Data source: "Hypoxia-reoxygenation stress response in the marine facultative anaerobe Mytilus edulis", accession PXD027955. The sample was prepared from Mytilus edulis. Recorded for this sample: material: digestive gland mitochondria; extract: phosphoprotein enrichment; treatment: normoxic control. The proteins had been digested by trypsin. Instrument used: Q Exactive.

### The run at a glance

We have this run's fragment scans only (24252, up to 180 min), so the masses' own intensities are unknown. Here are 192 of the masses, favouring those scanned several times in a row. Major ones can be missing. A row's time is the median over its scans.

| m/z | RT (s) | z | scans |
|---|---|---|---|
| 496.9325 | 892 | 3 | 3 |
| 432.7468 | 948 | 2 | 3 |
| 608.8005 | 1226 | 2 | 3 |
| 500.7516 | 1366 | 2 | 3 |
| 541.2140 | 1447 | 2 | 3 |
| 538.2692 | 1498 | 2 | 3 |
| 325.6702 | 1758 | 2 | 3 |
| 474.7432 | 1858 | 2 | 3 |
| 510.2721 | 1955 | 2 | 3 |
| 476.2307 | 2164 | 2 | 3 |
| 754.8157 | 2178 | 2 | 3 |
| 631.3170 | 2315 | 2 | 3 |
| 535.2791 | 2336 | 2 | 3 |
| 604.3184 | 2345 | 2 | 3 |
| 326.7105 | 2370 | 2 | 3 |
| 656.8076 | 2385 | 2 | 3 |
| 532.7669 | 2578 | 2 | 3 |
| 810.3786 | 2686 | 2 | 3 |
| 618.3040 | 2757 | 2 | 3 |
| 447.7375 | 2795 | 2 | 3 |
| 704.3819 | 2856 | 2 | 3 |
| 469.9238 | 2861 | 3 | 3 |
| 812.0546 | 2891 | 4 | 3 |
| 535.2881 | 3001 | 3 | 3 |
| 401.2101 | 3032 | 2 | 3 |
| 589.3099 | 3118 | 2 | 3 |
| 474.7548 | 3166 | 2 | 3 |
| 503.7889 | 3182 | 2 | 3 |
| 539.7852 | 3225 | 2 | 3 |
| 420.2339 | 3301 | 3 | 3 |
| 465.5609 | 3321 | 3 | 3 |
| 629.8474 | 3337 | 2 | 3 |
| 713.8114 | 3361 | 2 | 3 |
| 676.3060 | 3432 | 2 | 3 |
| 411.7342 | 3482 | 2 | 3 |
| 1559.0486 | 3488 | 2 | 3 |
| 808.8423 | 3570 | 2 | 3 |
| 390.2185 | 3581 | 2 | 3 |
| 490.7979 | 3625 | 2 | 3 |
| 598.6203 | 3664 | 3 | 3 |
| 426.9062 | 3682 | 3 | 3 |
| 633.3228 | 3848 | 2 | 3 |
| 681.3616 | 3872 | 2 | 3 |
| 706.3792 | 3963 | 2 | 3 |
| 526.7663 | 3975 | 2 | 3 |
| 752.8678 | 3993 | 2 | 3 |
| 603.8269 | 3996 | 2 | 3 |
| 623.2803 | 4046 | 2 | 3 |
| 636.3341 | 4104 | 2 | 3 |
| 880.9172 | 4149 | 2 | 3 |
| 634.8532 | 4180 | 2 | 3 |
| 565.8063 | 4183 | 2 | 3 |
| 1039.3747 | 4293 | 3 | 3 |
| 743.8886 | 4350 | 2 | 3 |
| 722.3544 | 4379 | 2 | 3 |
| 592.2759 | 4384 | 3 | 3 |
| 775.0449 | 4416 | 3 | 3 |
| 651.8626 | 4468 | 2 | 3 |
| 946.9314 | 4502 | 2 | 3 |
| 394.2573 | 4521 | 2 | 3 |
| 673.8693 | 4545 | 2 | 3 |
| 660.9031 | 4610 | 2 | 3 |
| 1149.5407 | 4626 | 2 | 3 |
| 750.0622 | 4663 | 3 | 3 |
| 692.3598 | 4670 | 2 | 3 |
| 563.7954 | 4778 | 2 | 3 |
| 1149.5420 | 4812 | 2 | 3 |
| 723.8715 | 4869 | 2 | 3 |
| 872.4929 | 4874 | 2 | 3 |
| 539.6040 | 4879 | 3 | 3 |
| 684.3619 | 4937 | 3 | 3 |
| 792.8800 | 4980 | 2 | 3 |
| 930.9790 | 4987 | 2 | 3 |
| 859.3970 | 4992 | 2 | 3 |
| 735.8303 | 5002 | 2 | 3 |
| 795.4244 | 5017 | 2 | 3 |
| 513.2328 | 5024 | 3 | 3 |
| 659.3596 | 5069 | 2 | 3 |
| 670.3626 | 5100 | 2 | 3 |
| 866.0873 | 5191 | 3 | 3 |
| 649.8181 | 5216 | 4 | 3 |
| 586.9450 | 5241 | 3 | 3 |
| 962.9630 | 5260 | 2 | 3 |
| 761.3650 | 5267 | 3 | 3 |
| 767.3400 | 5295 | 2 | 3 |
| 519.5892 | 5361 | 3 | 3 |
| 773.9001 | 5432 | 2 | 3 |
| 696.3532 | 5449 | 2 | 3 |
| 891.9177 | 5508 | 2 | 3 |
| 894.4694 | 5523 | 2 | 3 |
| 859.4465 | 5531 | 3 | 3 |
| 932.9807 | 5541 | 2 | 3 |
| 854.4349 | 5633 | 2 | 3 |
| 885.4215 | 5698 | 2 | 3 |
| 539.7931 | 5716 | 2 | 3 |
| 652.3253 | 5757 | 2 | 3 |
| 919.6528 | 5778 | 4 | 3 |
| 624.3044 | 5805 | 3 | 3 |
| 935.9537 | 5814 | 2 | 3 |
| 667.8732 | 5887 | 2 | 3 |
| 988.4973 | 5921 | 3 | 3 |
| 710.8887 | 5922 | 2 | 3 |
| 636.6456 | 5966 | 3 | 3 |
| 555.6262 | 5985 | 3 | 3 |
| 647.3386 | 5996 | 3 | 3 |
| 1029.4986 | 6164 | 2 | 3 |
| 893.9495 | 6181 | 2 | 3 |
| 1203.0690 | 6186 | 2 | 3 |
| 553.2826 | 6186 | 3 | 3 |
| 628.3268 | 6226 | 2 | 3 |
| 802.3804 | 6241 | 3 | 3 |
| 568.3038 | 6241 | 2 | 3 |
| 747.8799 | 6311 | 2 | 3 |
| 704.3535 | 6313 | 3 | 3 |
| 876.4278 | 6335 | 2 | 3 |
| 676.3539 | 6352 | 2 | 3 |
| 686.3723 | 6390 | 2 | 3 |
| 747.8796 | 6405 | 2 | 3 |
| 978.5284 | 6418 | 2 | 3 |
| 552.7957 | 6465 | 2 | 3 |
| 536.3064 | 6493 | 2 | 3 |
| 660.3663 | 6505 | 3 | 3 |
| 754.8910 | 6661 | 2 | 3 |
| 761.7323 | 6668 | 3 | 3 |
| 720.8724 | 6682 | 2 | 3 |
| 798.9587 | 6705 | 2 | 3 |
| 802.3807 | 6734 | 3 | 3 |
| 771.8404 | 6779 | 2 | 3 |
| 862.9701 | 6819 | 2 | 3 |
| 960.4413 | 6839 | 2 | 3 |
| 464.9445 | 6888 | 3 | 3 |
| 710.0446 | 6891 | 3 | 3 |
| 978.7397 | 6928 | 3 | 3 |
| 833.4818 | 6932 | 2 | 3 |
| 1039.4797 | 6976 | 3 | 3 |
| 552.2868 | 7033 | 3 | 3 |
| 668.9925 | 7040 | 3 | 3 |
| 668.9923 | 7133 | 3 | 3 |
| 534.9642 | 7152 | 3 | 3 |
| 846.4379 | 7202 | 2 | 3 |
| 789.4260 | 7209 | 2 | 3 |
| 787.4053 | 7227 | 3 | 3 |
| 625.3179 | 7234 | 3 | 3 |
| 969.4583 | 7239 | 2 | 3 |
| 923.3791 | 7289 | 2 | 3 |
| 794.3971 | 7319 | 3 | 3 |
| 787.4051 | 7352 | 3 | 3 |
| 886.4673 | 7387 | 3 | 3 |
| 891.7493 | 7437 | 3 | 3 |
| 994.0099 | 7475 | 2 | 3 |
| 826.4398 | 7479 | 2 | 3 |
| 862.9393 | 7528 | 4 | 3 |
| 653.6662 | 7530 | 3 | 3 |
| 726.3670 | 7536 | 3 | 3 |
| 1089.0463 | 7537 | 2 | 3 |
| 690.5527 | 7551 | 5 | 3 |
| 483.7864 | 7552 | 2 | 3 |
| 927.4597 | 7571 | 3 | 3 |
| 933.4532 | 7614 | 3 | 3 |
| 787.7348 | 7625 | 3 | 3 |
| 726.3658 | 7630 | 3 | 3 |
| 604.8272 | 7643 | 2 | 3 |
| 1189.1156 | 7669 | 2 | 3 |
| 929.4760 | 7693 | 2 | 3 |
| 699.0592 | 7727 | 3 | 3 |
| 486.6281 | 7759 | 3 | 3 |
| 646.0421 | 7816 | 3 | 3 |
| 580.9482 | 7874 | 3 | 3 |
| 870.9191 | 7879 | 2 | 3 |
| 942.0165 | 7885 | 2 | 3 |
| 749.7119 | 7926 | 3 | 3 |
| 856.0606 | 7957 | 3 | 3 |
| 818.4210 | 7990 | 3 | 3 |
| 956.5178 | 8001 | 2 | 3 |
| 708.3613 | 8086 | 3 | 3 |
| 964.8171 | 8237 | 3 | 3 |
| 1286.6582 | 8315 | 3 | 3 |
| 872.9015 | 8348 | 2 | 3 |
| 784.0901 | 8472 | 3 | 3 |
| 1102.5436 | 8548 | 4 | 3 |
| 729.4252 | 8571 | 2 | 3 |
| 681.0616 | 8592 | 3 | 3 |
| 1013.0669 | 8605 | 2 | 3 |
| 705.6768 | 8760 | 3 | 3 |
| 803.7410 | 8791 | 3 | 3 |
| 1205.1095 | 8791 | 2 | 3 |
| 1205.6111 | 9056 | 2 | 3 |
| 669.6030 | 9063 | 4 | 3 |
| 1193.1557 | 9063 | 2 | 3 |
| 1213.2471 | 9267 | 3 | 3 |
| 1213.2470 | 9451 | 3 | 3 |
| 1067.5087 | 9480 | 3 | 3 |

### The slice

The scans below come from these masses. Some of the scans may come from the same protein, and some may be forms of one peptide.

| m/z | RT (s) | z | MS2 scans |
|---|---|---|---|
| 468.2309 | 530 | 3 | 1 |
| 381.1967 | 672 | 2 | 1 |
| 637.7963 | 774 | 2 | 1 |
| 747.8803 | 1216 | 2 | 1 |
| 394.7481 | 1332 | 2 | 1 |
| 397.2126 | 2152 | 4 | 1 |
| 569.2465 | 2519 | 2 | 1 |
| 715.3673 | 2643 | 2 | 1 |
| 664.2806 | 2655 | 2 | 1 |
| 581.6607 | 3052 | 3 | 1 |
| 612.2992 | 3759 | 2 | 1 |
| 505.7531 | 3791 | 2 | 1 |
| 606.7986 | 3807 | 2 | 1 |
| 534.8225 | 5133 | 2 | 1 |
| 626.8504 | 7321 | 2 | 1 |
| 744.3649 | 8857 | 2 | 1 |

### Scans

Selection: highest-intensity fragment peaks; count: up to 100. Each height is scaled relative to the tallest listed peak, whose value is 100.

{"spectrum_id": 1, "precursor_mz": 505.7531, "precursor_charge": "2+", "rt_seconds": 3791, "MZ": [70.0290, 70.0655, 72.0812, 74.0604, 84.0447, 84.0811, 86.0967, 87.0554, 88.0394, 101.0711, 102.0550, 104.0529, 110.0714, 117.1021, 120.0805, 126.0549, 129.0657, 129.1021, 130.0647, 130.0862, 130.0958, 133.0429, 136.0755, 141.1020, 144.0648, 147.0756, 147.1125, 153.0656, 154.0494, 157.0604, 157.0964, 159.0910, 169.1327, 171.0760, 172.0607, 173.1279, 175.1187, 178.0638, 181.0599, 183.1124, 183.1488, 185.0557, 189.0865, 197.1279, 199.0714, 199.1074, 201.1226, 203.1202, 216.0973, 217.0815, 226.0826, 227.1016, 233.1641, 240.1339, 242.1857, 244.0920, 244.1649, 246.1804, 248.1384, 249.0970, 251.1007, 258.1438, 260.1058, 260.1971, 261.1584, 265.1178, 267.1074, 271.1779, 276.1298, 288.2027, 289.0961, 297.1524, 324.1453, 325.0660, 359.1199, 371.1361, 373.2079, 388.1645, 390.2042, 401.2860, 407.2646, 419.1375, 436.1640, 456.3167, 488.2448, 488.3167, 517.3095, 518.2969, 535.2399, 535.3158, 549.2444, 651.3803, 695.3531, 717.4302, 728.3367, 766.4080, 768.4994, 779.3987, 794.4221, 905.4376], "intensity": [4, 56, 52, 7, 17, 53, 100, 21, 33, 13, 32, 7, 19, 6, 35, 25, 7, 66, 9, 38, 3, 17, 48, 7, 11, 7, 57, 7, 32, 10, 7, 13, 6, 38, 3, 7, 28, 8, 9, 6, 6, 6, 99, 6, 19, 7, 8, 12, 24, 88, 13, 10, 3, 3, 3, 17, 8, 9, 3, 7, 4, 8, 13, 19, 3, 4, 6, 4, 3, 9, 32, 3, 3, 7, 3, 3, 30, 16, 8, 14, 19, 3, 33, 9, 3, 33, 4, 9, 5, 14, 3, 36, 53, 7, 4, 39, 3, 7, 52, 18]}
Proposed peptides:
- SEVC(+57.02)QFLK: high
Fragment assignments: 86.0967 (L/I immonium), 189.0865 (a2), 217.0815 (b2), 129.1021 (y1-H2O), 147.1125 (y1), 84.0811 (K-NH3 immonium), 695.3531 (y5), 72.0812 (V immonium), 794.4221 (y6), 130.0862 (y1-NH3), 120.0805 (F immonium), 436.1640 (C(+57.02)QF internal), 102.0550 (E immonium), 199.0714 (b2-H2O), 260.1971 (y2), 407.2646 (y3), 84.0447 (E-H2O immonium), 133.0429 (C(cam) immonium), 388.1645 (VC(+57.02)Q internal), 101.0711 (Q immonium), 518.2969 (y4-NH3), 517.3095 (y4-H2O), 549.2444 (C(+57.02)QFL internal), 242.1857 (y2-H2O)

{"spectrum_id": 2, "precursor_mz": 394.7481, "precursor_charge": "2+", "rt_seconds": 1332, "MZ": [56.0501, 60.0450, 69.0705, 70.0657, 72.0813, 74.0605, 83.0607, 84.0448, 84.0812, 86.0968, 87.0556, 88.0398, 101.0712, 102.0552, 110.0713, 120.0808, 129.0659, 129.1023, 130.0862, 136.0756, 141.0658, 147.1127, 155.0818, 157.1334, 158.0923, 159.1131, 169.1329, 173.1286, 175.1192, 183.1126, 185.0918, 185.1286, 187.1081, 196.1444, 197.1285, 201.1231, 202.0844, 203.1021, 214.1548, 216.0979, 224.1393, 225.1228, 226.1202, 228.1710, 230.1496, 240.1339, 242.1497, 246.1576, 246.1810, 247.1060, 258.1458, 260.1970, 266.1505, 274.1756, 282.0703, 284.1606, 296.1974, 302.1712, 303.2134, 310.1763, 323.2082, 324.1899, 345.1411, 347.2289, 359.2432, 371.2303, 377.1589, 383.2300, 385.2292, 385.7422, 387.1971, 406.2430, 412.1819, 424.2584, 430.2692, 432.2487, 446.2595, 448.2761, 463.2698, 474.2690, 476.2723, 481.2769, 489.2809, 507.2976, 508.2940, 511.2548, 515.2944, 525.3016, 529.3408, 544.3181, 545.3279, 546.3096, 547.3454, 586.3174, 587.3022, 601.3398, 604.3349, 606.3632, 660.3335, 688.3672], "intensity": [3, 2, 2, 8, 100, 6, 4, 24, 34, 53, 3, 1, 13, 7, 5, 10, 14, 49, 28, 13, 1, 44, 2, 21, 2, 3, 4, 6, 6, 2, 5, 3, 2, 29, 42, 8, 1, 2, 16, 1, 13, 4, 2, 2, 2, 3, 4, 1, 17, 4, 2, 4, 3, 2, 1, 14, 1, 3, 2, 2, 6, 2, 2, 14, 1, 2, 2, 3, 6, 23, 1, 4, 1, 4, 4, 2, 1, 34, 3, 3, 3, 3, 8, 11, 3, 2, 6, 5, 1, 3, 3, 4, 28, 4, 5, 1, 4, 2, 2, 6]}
Proposed peptides:
- QLTVTVK: very low
Fragment assignments: 72.0813 (V immonium), 86.0968 (L/I immonium), 129.1023 (y1-H2O), 147.1127 (y1), 84.0812 (K-NH3 immonium), 547.3454 (y5), 130.0862 (y1-NH3), 84.0448 (Q-NH3 immonium), 385.7422 (precursor-H2O 2+), 246.1810 (y2), 214.1548 (a2), 347.2289 (y3), 284.1606 (TVT-H2O internal), 224.1393 (b2-H2O), 101.0712 (a1), 201.1231 (TV internal), 173.1286 (TV-CO internal), 74.0605 (T immonium), 525.3016 (b5-H2O), 242.1497 (b2), 225.1228 (b2-NH3), 424.2584 (b4-H2O), 302.1712 (TVT internal), 228.1710 (y2-H2O), 183.1126 (TV-H2O internal), 274.1756 (y5 2+)

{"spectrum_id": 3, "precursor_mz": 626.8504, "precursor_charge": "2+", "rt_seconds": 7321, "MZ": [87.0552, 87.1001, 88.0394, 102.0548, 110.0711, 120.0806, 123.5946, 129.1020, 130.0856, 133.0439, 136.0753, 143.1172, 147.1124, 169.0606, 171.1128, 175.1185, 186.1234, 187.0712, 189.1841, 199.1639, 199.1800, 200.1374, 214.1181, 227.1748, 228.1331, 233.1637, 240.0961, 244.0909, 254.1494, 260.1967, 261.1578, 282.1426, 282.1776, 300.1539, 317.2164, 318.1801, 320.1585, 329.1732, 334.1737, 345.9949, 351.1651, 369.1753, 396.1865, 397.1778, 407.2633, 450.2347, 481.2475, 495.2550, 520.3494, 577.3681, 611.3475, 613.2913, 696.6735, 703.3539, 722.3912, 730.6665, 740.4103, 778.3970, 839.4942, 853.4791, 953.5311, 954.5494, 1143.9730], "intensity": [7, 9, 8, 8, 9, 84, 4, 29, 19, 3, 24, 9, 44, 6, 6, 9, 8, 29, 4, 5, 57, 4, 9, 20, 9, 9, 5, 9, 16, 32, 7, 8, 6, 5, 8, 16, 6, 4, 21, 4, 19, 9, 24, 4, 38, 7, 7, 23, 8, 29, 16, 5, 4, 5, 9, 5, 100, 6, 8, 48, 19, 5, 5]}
Proposed peptides:
- EGLNVYGIFLK: high
Fragment assignments: 120.0806 (F immonium), 147.1124 (y1), 407.2633 (y3), 260.1967 (y2), 187.0712 (b2), 577.3681 (y5), 129.1020 (y1-H2O), 396.1865 (b4-H2O), 136.0753 (Y immonium), 495.2550 (b5-H2O), 334.1737 (YGI internal), 130.0856 (y1-NH3), 953.5311 (y8), 318.1801 (GIF internal), 143.1172 (GL-CO internal), 233.1637 (IF-CO internal), 228.1331 (LN internal), 214.1181 (NV internal), 839.4942 (y7), 520.3494 (y4), 282.1426 (b3-H2O), 102.0548 (a1), 186.1234 (NV-CO internal), 87.0552 (N immonium), 261.1578 (IF internal), 169.0606 (b2-H2O), 320.1585 (VYG internal), 171.1128 (GL internal), 300.1539 (b3), 200.1374 (LN-CO internal), 397.1778 (b4-NH3)

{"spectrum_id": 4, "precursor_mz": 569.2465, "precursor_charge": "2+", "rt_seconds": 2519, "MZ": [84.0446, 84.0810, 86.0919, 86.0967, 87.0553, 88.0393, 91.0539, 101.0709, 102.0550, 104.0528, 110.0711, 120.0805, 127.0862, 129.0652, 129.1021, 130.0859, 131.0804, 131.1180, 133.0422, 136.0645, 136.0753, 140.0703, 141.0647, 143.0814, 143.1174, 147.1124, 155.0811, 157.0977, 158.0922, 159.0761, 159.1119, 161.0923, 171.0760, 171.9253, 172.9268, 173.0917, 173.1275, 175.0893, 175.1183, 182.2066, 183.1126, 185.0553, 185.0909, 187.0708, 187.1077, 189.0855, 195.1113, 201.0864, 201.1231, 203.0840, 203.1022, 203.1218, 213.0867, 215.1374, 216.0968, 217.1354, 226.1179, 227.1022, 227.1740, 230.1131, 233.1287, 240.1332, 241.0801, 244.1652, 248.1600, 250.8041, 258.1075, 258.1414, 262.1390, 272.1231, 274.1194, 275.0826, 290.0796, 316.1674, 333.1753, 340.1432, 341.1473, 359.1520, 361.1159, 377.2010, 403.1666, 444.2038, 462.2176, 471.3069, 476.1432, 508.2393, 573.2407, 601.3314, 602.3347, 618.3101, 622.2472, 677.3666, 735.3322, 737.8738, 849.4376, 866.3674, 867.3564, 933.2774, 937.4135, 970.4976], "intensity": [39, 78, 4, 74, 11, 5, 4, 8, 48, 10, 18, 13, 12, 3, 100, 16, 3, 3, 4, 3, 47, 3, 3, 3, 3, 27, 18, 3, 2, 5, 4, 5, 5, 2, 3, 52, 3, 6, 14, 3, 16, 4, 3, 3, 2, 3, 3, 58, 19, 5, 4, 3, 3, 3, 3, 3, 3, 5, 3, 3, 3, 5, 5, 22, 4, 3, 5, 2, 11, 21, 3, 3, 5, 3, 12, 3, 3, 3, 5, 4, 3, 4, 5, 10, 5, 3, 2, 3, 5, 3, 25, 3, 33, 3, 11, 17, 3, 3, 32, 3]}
Proposed peptides:
- AEAMLC(+57.02)EADK: fairly high
Fragment assignments: 129.1021 (y1-H2O), 84.0810 (K-NH3 immonium), 86.0967 (L/I immonium), 201.0864 (b2), 173.0917 (a2), 102.0550 (E immonium), 84.0446 (E-H2O immonium), 735.3322 (y6), 937.4135 (y8), 147.1124 (y1), 622.2472 (y5), 272.1231 (b3), 866.3674 (y7), 130.0859 (y1-NH3), 333.1753 (y3), 262.1390 (y2), 104.0528 (M immonium), 462.2176 (y4), 88.0393 (D immonium), 361.1159 (C(+57.02)EA internal), 476.1432 (C(+57.02)EAD internal), 444.2038 (y4-H2O), 133.0422 (C(cam) immonium), 403.1666 (b4), 316.1674 (AML internal)

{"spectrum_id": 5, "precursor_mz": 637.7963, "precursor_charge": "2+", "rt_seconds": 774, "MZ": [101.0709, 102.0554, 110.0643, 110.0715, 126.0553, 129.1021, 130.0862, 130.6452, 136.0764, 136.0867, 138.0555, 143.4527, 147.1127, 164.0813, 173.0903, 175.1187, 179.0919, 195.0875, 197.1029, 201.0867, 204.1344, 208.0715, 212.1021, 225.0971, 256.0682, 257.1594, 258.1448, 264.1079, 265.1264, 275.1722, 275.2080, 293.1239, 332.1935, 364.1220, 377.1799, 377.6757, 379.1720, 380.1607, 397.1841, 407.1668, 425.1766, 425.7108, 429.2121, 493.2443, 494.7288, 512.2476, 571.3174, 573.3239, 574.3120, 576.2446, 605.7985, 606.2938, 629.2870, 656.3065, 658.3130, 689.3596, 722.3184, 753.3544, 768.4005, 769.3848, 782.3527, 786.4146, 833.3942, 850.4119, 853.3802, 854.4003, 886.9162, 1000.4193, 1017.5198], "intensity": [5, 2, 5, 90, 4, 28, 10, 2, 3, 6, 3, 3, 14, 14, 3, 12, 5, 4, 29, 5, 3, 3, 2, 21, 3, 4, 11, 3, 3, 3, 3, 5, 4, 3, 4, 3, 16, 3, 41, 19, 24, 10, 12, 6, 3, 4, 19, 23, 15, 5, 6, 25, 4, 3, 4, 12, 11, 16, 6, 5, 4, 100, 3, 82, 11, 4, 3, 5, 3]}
Proposed peptides:
- AESHPPYAM(+15.99)QK: high
Fragment assignments: 786.4146 (y7-CH4SO), 110.0715 (H immonium), 850.4119 (y7), 397.1841 (a4), 129.1021 (y1-H2O), 425.1766 (b4), 407.1668 (b4-H2O), 753.3544 (y6), 147.1127 (y1), 689.3596 (y6-CH4SO), 429.2121 (PPYA internal), 853.3802 (b8), 258.1448 (y2-NH3), 130.0862 (y1-NH3), 425.7108 (y7 2+), 605.7985 (precursor-CH4SO 2+), 493.2443 (y4), 201.0867 (b2), 101.0709 (Q immonium), 576.2446 (PPYAM(+15.99) internal), 1000.4193 (b9), 257.1594 (y2-H2O), 782.3527 (b7), 629.2870 (precursor-NH3 2+), 377.1799 (y6 2+), 833.3942 (y7-NH3), 275.1722 (y2), 173.0903 (a2), 656.3065 (y5), 136.0764 (Y immonium), 102.0554 (E immonium)

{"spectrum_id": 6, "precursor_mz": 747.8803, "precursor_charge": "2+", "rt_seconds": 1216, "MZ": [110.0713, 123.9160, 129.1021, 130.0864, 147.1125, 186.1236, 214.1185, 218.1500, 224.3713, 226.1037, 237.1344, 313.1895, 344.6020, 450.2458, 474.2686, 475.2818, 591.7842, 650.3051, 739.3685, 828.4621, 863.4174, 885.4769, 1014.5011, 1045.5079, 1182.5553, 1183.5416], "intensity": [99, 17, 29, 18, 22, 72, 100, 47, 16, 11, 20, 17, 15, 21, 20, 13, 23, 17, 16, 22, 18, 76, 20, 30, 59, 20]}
Proposed peptides:
- NVVHC(+57.02)GPVGTGQAAK: high
Fragment assignments: 214.1185 (b2), 110.0713 (H immonium), 885.4769 (y10), 186.1236 (a2), 218.1500 (y2), 1045.5079 (y11), 129.1021 (y1-H2O), 591.7842 (y12 2+), 828.4621 (y9), 147.1125 (y1), 450.2458 (b4), 474.2686 (y5), 237.1344 (VH internal), 863.4174 (b8), 130.0864 (y1-NH3), 313.1895 (b3), 739.3685 (precursor-NH3 2+)

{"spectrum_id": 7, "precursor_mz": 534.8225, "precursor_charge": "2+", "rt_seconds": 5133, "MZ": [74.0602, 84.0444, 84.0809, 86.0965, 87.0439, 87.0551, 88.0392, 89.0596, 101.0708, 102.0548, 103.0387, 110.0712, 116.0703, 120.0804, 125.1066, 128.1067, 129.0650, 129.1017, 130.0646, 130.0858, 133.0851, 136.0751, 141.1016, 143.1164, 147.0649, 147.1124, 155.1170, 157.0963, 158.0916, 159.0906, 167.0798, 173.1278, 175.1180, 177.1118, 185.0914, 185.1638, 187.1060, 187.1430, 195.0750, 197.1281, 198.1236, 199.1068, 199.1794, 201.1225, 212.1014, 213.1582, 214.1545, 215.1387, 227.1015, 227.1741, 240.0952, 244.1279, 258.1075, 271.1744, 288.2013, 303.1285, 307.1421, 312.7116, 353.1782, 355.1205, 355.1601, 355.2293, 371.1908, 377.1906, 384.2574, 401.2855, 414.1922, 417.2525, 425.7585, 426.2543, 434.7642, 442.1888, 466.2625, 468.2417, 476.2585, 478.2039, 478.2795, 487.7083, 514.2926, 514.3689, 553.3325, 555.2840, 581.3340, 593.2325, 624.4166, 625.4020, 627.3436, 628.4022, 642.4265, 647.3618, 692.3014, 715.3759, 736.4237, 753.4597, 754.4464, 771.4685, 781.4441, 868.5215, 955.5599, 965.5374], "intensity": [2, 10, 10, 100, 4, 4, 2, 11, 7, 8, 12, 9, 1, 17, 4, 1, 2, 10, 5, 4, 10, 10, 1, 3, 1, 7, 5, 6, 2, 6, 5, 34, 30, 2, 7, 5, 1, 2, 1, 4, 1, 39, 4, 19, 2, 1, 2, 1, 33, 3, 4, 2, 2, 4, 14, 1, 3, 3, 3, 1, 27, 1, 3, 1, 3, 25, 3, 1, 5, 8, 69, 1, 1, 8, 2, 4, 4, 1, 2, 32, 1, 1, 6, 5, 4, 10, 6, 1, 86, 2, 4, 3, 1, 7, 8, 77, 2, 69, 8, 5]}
Proposed peptides:
- LSPEQILIR: high
Fragment assignments: 86.0965 (L/I immonium), 642.4265 (y5), 771.4685 (y6), 868.5215 (y7), 434.7642 (y7 2+), 199.1068 (PE-CO internal), 173.1278 (a2), 227.1015 (PE internal), 514.3689 (y4), 175.1180 (y1), 355.1601 (PEQ internal), 401.2855 (y3), 201.1225 (b2), 288.2013 (y2), 84.0444 (E-H2O immonium), 625.4020 (y5-NH3), 955.5599 (y8), 754.4464 (y6-NH3), 468.2417 (PEQI internal), 426.2543 (y7-NH3 2+), 102.0548 (E immonium), 185.0914 (SP internal), 753.4597 (y6-H2O), 101.0708 (Q immonium), 157.0963 (SP-CO internal), 425.7585 (y7-H2O 2+), 167.0798 (SP-H2O internal), 240.0952 (EQ-H2O internal), 478.2795 (y8 2+), 271.1744 (y2-NH3), 199.1794 (IL-CO internal), 227.1741 (IL internal), 384.2574 (y3-NH3), 371.1908 (EQI internal), 353.1782 (EQI-H2O internal), 158.0916 (y1-NH3), 258.1075 (EQ internal), 781.4441 (b7), 442.1888 (SPEQ internal), 355.2293 (QIL internal)

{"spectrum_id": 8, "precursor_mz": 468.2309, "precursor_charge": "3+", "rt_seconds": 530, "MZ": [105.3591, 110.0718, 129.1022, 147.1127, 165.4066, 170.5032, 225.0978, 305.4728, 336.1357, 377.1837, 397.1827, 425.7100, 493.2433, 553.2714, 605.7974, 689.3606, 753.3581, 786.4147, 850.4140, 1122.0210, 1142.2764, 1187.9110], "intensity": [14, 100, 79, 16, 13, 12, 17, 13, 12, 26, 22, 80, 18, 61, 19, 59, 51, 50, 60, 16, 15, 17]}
Relative to scan 5, the neutral mass is about 128.09 Da heavier. Recurring here: scan 5's y1, y4, y6, y6 2+, y7 and y7 2+. Moved by the same mass: that scan's b4 to 553.2714 (b5 here).
Proposed peptides:
- KAESHPPYAM(+15.99)QK: fairly high
Fragment assignments: 110.0718 (H immonium), 425.7100 (y7 2+), 129.1022 (y1-H2O), 553.2714 (b5), 850.4140 (y7), 689.3606 (y6-CH4SO), 753.3581 (y6), 786.4147 (y7-CH4SO), 377.1837 (y6 2+), 493.2433 (y4), 225.0978 (SH internal), 147.1127 (y1)

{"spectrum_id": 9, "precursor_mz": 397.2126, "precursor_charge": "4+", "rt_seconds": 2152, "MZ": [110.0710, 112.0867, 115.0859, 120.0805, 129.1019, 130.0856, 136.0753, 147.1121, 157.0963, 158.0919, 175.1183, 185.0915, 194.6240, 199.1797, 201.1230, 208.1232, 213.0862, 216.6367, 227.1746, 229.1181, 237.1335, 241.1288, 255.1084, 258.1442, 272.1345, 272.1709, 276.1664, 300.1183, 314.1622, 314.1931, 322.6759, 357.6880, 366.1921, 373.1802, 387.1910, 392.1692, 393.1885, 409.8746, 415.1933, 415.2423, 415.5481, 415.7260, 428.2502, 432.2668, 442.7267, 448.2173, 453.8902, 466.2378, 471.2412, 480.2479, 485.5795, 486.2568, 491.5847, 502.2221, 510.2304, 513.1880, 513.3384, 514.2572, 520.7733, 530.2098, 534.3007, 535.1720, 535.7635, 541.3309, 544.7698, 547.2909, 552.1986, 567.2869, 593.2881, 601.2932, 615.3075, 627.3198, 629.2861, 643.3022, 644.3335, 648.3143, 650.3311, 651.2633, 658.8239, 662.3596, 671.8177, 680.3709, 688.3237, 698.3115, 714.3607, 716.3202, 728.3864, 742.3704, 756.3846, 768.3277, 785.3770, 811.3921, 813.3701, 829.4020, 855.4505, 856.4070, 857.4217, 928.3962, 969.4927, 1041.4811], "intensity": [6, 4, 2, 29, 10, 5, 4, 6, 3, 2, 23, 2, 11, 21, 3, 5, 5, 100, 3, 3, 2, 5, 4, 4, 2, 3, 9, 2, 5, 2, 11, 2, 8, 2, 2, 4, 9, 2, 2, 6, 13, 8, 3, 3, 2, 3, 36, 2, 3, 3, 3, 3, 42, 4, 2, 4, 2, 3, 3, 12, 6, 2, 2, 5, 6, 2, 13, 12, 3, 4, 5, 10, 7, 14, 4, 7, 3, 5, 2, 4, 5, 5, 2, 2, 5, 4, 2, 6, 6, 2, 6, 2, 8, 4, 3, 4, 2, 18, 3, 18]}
Proposed peptides:
- LIDREEVSPDTRR: high
Fragment assignments: 216.6367 (y3 2+), 491.5847 (y12 3+), 453.8902 (y11 3+), 175.1183 (y1), 199.1797 (a2), 415.5481 (y10 3+), 322.6759 (y5 2+), 627.3198 (y5-NH3), 366.1921 (y6 2+), 415.7260 (y7 2+), 415.2423 (y3-NH3), 544.7698 (y9 2+), 756.3846 (b6), 213.0862 (PD internal), 671.8177 (y11-NH3 2+), 314.1622 (y5-NH3 2+), 208.1232 (y3-NH3 2+), 112.0867 (R-NH3 immonium), 157.0963 (SP-CO internal), 480.2479 (y8 2+), 432.2668 (y3), 201.1230 (ID-CO internal), 471.2412 (b12 3+), 855.4505 (b7), 227.1746 (b2), 229.1181 (ID internal), 514.2572 (IDRE internal), 373.1802 (DTR internal), 314.1931 (y2-NH3), 547.2909 (y4), 158.0919 (y1-NH3), 535.7635 (y9-H2O 2+), 300.1183 (SPD internal), 728.3864 (a6), 415.1933 (REE internal), 272.1345 (DR internal), 185.0915 (SP internal)

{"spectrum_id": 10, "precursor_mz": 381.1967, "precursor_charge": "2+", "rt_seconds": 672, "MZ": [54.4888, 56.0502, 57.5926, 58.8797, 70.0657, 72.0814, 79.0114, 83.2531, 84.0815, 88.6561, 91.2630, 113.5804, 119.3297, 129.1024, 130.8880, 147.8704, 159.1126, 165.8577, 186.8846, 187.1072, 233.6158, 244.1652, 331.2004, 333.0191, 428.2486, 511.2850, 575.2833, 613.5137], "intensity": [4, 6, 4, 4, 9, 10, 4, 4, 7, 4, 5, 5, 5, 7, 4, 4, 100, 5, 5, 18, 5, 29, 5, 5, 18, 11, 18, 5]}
Proposed peptides:
- SVPM(+15.99)SPK: fairly high
Fragment assignments: 159.1126 (a2), 244.1652 (y2), 575.2833 (y5), 187.1072 (b2), 511.2850 (y5-CH4SO), 72.0814 (V immonium), 70.0657 (P immonium), 84.0815 (K-NH3 immonium), 129.1024 (y1-H2O), 331.2004 (y3)

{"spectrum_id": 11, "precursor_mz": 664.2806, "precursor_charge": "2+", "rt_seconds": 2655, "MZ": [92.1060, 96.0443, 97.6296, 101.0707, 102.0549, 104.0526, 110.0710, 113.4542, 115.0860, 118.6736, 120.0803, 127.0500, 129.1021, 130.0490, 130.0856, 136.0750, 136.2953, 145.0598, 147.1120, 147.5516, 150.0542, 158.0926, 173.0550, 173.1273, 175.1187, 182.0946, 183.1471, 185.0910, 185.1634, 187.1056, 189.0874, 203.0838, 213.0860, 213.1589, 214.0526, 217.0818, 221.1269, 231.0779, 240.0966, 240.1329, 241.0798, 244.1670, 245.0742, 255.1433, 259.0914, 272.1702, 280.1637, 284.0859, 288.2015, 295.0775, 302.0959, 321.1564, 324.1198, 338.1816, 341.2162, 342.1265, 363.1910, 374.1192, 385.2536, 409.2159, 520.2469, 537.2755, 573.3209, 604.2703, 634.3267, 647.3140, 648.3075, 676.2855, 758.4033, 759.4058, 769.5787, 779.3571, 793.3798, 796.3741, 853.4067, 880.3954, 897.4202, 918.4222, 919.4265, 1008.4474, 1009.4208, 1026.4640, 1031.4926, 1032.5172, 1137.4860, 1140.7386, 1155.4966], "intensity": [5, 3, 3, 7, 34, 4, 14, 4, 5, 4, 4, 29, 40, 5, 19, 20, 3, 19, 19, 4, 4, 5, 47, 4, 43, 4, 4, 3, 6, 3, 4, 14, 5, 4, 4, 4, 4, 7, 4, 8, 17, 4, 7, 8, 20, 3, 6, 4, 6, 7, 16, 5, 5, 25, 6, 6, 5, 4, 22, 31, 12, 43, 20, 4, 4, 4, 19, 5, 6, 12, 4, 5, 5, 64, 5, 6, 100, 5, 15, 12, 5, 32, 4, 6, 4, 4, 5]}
Proposed peptides:
- GDEETMQQAYR: high
Fragment assignments: 897.4202 (y7), 796.3741 (y6), 173.0550 (b2), 175.1187 (y1), 537.2755 (y4), 102.0549 (E immonium), 1026.4640 (y8), 409.2159 (y3), 338.1816 (y2), 259.0914 (EE internal), 136.0750 (Y immonium), 145.0598 (a2), 648.3075 (y5-NH3), 241.0798 (EE-H2O internal), 302.0959 (b3), 520.2469 (y4-NH3), 1008.4474 (y8-H2O), 101.0707 (Q immonium), 245.0742 (DE internal), 880.3954 (y7-NH3), 1155.4966 (y9), 158.0926 (y1-NH3), 321.1564 (y2-NH3), 1137.4860 (y9-H2O), 374.1192 (DEE internal), 217.0818 (DE-CO internal), 284.0859 (b3-H2O), 104.0526 (M immonium)

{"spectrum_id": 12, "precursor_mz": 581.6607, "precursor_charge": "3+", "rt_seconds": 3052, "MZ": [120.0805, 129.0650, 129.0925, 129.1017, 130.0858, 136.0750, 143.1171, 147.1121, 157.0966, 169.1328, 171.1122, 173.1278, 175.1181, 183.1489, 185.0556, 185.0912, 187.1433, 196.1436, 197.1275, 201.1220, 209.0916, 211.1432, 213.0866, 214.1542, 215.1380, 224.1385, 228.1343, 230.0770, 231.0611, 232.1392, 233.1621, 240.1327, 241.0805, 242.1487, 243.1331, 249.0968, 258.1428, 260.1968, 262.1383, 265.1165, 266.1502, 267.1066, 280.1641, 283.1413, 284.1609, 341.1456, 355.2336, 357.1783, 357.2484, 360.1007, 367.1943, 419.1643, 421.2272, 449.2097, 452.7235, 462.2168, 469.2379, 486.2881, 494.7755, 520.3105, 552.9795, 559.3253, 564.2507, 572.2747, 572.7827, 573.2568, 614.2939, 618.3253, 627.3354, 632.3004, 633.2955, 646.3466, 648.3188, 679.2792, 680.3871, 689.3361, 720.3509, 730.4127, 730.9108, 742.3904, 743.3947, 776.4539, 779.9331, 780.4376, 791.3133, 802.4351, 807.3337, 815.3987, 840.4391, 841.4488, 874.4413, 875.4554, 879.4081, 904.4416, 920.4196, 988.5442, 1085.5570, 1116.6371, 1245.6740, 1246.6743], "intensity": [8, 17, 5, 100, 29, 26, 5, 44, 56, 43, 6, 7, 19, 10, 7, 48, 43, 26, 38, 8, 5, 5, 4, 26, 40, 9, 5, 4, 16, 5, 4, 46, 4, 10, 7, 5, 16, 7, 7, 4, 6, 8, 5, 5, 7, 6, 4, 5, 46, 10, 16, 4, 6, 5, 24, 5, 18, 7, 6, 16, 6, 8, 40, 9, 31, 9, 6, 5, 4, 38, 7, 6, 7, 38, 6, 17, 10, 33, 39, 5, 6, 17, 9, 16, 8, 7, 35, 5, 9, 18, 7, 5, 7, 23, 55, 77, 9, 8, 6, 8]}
Proposed peptides:
- SPVTLEKPDQKYPLK: high
Fragment assignments: 129.1017 (y1-H2O), 988.5442 (y8), 157.0966 (a2), 185.0912 (b2), 357.2484 (y3), 147.1121 (y1), 730.9108 (y12 2+ isotope), 632.3004 (PDQKY internal), 730.4127 (y12 2+), 130.0858 (y1-NH3), 136.0750 (Y immonium), 469.2379 (KPDQ internal), 520.3105 (y4), 367.1943 (b4-H2O), 1116.6371 (y9), 1246.6743 (y10 isotope), 260.1968 (y2), 284.1609 (b3), 1245.6740 (y10), 341.1456 (PDQ internal), 266.1502 (b3-H2O), 494.7755 (y8 2+), 742.3904 (b13 2+), 627.3354 (b6)

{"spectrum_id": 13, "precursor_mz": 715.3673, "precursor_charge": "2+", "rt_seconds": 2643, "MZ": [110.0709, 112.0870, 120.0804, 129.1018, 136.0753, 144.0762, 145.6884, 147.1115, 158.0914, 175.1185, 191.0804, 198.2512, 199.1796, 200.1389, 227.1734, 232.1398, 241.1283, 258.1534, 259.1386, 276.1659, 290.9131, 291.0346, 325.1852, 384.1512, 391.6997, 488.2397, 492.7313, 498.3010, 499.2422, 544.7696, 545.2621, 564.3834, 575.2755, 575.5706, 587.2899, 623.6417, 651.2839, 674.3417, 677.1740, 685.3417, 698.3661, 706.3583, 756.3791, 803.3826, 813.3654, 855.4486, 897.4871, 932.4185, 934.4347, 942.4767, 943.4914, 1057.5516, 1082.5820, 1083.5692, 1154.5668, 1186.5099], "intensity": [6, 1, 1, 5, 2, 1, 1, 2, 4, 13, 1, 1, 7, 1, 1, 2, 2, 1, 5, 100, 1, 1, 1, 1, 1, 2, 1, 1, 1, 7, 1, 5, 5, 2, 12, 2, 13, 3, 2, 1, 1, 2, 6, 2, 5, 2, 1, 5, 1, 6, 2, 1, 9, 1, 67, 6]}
Against scan 9, this peptide measures about 156.10 Da lighter. Recurring here: that scan's b2, b6, b7 and y1. Moved by the same mass: scan 9's y3 to 276.1659 (y2 here).
Proposed peptides:
- LIDREEVSPDTR: high
Fragment assignments: 276.1659 (y2), 1154.5668 (b10), 175.1185 (y1), 544.7696 (y9 2+), 199.1796 (a2), 756.3791 (b6), 1186.5099 (y10-NH3), 942.4767 (b8), 259.1386 (y2-NH3), 932.4185 (y8), 575.2755 (y5), 158.0914 (y1-NH3), 674.3417 (y6), 706.3583 (precursor-H2O 2+), 803.3826 (y7), 855.4486 (b7), 488.2397 (y4), 498.3010 (b4), 258.1534 (y2-H2O), 112.0870 (R-NH3 immonium), 227.1734 (b2)

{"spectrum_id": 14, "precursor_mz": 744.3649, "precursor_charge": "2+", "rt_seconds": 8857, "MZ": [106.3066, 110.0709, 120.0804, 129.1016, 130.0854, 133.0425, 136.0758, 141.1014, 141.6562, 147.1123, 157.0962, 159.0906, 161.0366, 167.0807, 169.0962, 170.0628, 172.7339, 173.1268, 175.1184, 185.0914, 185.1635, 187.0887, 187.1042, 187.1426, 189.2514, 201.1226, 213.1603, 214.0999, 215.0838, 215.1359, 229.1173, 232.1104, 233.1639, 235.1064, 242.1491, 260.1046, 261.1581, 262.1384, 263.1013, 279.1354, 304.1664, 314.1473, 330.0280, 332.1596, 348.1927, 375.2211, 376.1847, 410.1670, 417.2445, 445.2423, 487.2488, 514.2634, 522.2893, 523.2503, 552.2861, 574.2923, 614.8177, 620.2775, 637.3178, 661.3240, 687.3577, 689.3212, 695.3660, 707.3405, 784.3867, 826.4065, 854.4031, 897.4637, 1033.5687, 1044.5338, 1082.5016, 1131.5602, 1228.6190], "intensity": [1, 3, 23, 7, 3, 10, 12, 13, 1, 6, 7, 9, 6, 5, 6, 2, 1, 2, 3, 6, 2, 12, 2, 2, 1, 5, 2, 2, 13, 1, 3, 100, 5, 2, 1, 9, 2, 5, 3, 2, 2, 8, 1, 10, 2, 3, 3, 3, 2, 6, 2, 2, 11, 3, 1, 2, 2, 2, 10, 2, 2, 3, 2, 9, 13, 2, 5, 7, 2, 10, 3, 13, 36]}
Proposed peptides:
- C(+57.02)VPSFLFDFLDK: high
Fragment assignments: 232.1104 (a2), 1228.6190 (y10), 120.0804 (F immonium), 1131.5602 (y9), 784.3867 (y6), 522.2893 (y4), 332.1596 (PSF internal), 1044.5338 (y8), 637.3178 (y5), 133.0425 (a1), 707.3405 (PSFLFD internal), 260.1046 (b2), 314.1473 (PSF-H2O internal), 129.1016 (y1-H2O), 157.0962 (PS-CO internal), 897.4637 (y7), 147.1123 (y1), 185.0914 (PS internal), 445.2423 (PSFL internal), 262.1384 (y2), 167.0807 (PS-H2O internal), 201.1226 (LD-CO internal), 233.1639 (FL-CO internal), 376.1847 (LFD internal), 410.1670 (FDF internal), 263.1013 (FD internal), 523.2503 (FLFD internal), 229.1173 (LD internal), 375.2211 (y3), 130.0854 (y1-NH3), 261.1581 (FL internal), 514.2634 (y8-NH3 2+), 614.8177 (y10 2+), 348.1927 (SFL internal), 235.1064 (SF internal)

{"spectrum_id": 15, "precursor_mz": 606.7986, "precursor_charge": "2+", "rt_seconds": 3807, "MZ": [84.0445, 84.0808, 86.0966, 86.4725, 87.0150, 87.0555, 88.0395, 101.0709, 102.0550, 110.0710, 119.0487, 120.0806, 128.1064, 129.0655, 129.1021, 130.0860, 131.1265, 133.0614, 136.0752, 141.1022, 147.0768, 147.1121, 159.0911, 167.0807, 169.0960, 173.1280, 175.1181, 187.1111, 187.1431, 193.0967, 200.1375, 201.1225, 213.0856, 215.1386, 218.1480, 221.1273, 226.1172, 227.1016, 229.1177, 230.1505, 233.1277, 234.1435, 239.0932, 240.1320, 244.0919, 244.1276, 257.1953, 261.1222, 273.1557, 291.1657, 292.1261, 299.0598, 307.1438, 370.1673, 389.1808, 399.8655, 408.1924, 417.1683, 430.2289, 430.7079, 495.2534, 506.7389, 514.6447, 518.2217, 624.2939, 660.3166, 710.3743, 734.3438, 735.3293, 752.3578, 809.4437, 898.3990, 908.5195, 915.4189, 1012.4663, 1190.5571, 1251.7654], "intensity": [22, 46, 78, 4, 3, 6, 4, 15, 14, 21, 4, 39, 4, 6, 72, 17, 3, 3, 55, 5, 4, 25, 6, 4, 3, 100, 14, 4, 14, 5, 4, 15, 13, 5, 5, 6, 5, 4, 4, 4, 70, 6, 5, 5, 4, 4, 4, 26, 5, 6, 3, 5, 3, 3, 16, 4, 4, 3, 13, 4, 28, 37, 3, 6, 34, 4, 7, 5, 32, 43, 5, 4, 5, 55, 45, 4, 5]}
Proposed peptides:
- SIPYQEGFGSK: high
Fragment assignments: 173.1280 (a2), 86.0966 (L/I immonium), 129.1021 (y1-H2O), 233.1277 (PY-CO internal), 915.4189 (y8), 136.0752 (Y immonium), 84.0808 (K-NH3 immonium), 1012.4663 (y9), 752.3578 (y7), 120.0806 (F immonium), 506.7389 (y9 2+), 624.2939 (y6), 735.3293 (y7-NH3), 495.2534 (y5), 261.1222 (PY internal), 147.1121 (y1), 84.0445 (E-H2O immonium), 130.0860 (y1-NH3), 389.1808 (PYQ internal), 201.1225 (b2), 101.0709 (Q immonium), 102.0550 (E immonium), 291.1657 (y3), 234.1435 (y2), 518.2217 (PYQE internal), 273.1557 (y3-H2O), 734.3438 (y7-H2O), 898.3990 (y8-NH3), 292.1261 (YQ internal)

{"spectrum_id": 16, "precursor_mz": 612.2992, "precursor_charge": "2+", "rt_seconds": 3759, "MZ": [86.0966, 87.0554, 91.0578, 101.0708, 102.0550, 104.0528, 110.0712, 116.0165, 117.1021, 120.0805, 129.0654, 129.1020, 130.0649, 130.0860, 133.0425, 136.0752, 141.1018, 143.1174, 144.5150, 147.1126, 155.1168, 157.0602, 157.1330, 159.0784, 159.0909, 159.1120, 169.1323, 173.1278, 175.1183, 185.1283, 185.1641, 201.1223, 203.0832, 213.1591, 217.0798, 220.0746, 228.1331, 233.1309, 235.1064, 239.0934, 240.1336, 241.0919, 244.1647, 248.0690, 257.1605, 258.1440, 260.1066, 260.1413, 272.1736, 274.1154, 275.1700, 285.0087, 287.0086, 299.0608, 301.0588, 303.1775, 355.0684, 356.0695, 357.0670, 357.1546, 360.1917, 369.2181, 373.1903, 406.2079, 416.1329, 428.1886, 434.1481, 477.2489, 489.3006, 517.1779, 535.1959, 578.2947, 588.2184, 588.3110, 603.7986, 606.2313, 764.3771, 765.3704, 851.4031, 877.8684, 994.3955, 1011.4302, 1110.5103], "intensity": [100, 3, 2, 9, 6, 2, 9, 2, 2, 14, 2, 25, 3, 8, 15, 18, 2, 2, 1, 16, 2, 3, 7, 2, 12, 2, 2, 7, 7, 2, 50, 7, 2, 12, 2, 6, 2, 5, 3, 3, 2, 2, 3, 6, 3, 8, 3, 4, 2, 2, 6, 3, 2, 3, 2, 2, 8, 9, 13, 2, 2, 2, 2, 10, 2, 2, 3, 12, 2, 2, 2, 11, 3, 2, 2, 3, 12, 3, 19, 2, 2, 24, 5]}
Proposed peptides:
- IVC(+57.02)SWTAMQK: high
Fragment assignments: 86.0966 (L/I immonium), 185.1641 (a2), 129.1020 (y1-H2O), 1011.4302 (y8), 851.4031 (y7), 147.1126 (y1), 133.0425 (C(cam) immonium), 764.3771 (y6), 213.1591 (b2), 159.0909 (W immonium), 477.2489 (y4), 578.2947 (y5), 406.2079 (y3), 101.0708 (Q immonium), 258.1440 (y2-NH3), 130.0860 (y1-NH3), 275.1700 (y2), 248.0690 (C(+57.02)S internal), 220.0746 (C(+57.02)S-CO internal), 1110.5103 (y9), 257.1605 (y2-H2O), 260.1066 (VC(+57.02) internal), 434.1481 (C(+57.02)SW internal), 274.1154 (SW internal), 994.3955 (y8-NH3), 104.0528 (M immonium), 373.1903 (b3), 535.1959 (C(+57.02)SWT internal), 203.0832 (AM internal)

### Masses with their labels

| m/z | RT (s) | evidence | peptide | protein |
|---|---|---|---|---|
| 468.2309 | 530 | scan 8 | KAESHPPYAM(+15.99)QK | GHITM (A0A8S3R597) |
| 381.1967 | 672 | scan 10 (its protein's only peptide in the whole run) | SVPM(+15.99)SPK | C2H2-type domain-containing protein (A0A8S3QPY8) (rests on one peptide) |
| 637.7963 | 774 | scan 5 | AESHPPYAM(+15.99)QK | GHITM (A0A8S3R597) |
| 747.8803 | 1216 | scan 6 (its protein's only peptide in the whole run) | NVVHC(+57.02)GPVGTGQAAK | 3-hydroxyisobutyrate dehydrogenase (A0A8S3VNM0) (rests on one peptide) |
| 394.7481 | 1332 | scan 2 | QLTVTVK (only a guess) | - |
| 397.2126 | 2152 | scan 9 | LIDREEVSPDTRR | NADH-cytochrome b5 reductase (A0A8S3RX71) |
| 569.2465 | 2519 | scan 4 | AEAMLC(+57.02)EADK | PLS3 (A0A8S3RSA0) |
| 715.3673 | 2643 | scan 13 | LIDREEVSPDTR | NADH-cytochrome b5 reductase (A0A8S3RX71) |
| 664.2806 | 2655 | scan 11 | GDEETMQQAYR | GlmS (A0A8S3SLR8) |
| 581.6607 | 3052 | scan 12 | SPVTLEKPDQKYPLK | NADH-cytochrome b5 reductase (A0A8S3RX71) |
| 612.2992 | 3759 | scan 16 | IVC(+57.02)SWTAMQK | phytanoyl-CoA dioxygenase (A0A8S3R9S9) |
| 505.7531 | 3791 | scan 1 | SEVC(+57.02)QFLK | Choline transporter-like protein (A0A8S3R238) |
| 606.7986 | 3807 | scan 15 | SIPYQEGFGSK | GHITM (A0A8S3R597) |
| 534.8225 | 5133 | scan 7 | LSPEQILIR | PLS3 (A0A8S3RSA0) |
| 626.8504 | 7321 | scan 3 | EGLNVYGIFLK | Choline transporter-like protein (A0A8S3R238) |
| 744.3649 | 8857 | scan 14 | C(+57.02)VPSFLFDFLDK | Choline transporter-like protein (A0A8S3R238) |

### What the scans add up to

- Scans 1, 3 and 14: 3 peptides of Choline transporter-like protein (MEDL_15764, A0A8S3R238). These scans cover residues 181-192, 223-233 and 434-441 of its 505 residues.
- Scans 4 and 7: 2 peptides of PLS3 (MEDL_23495, A0A8S3RSA0). These scans cover residues 75-83 and 139-148 of its 433 residues.
- Scans 5, 8 and 15: 3 peptides of GHITM (MEDL_16602, A0A8S3R597). These scans cover residues 171-181 and 260-271 of its 304 residues.
- Scans 9, 12 and 13: 3 peptides of NADH-cytochrome b5 reductase (MEDL_24810, A0A8S3RX71). These scans cover residues 37-64 of its 306 residues.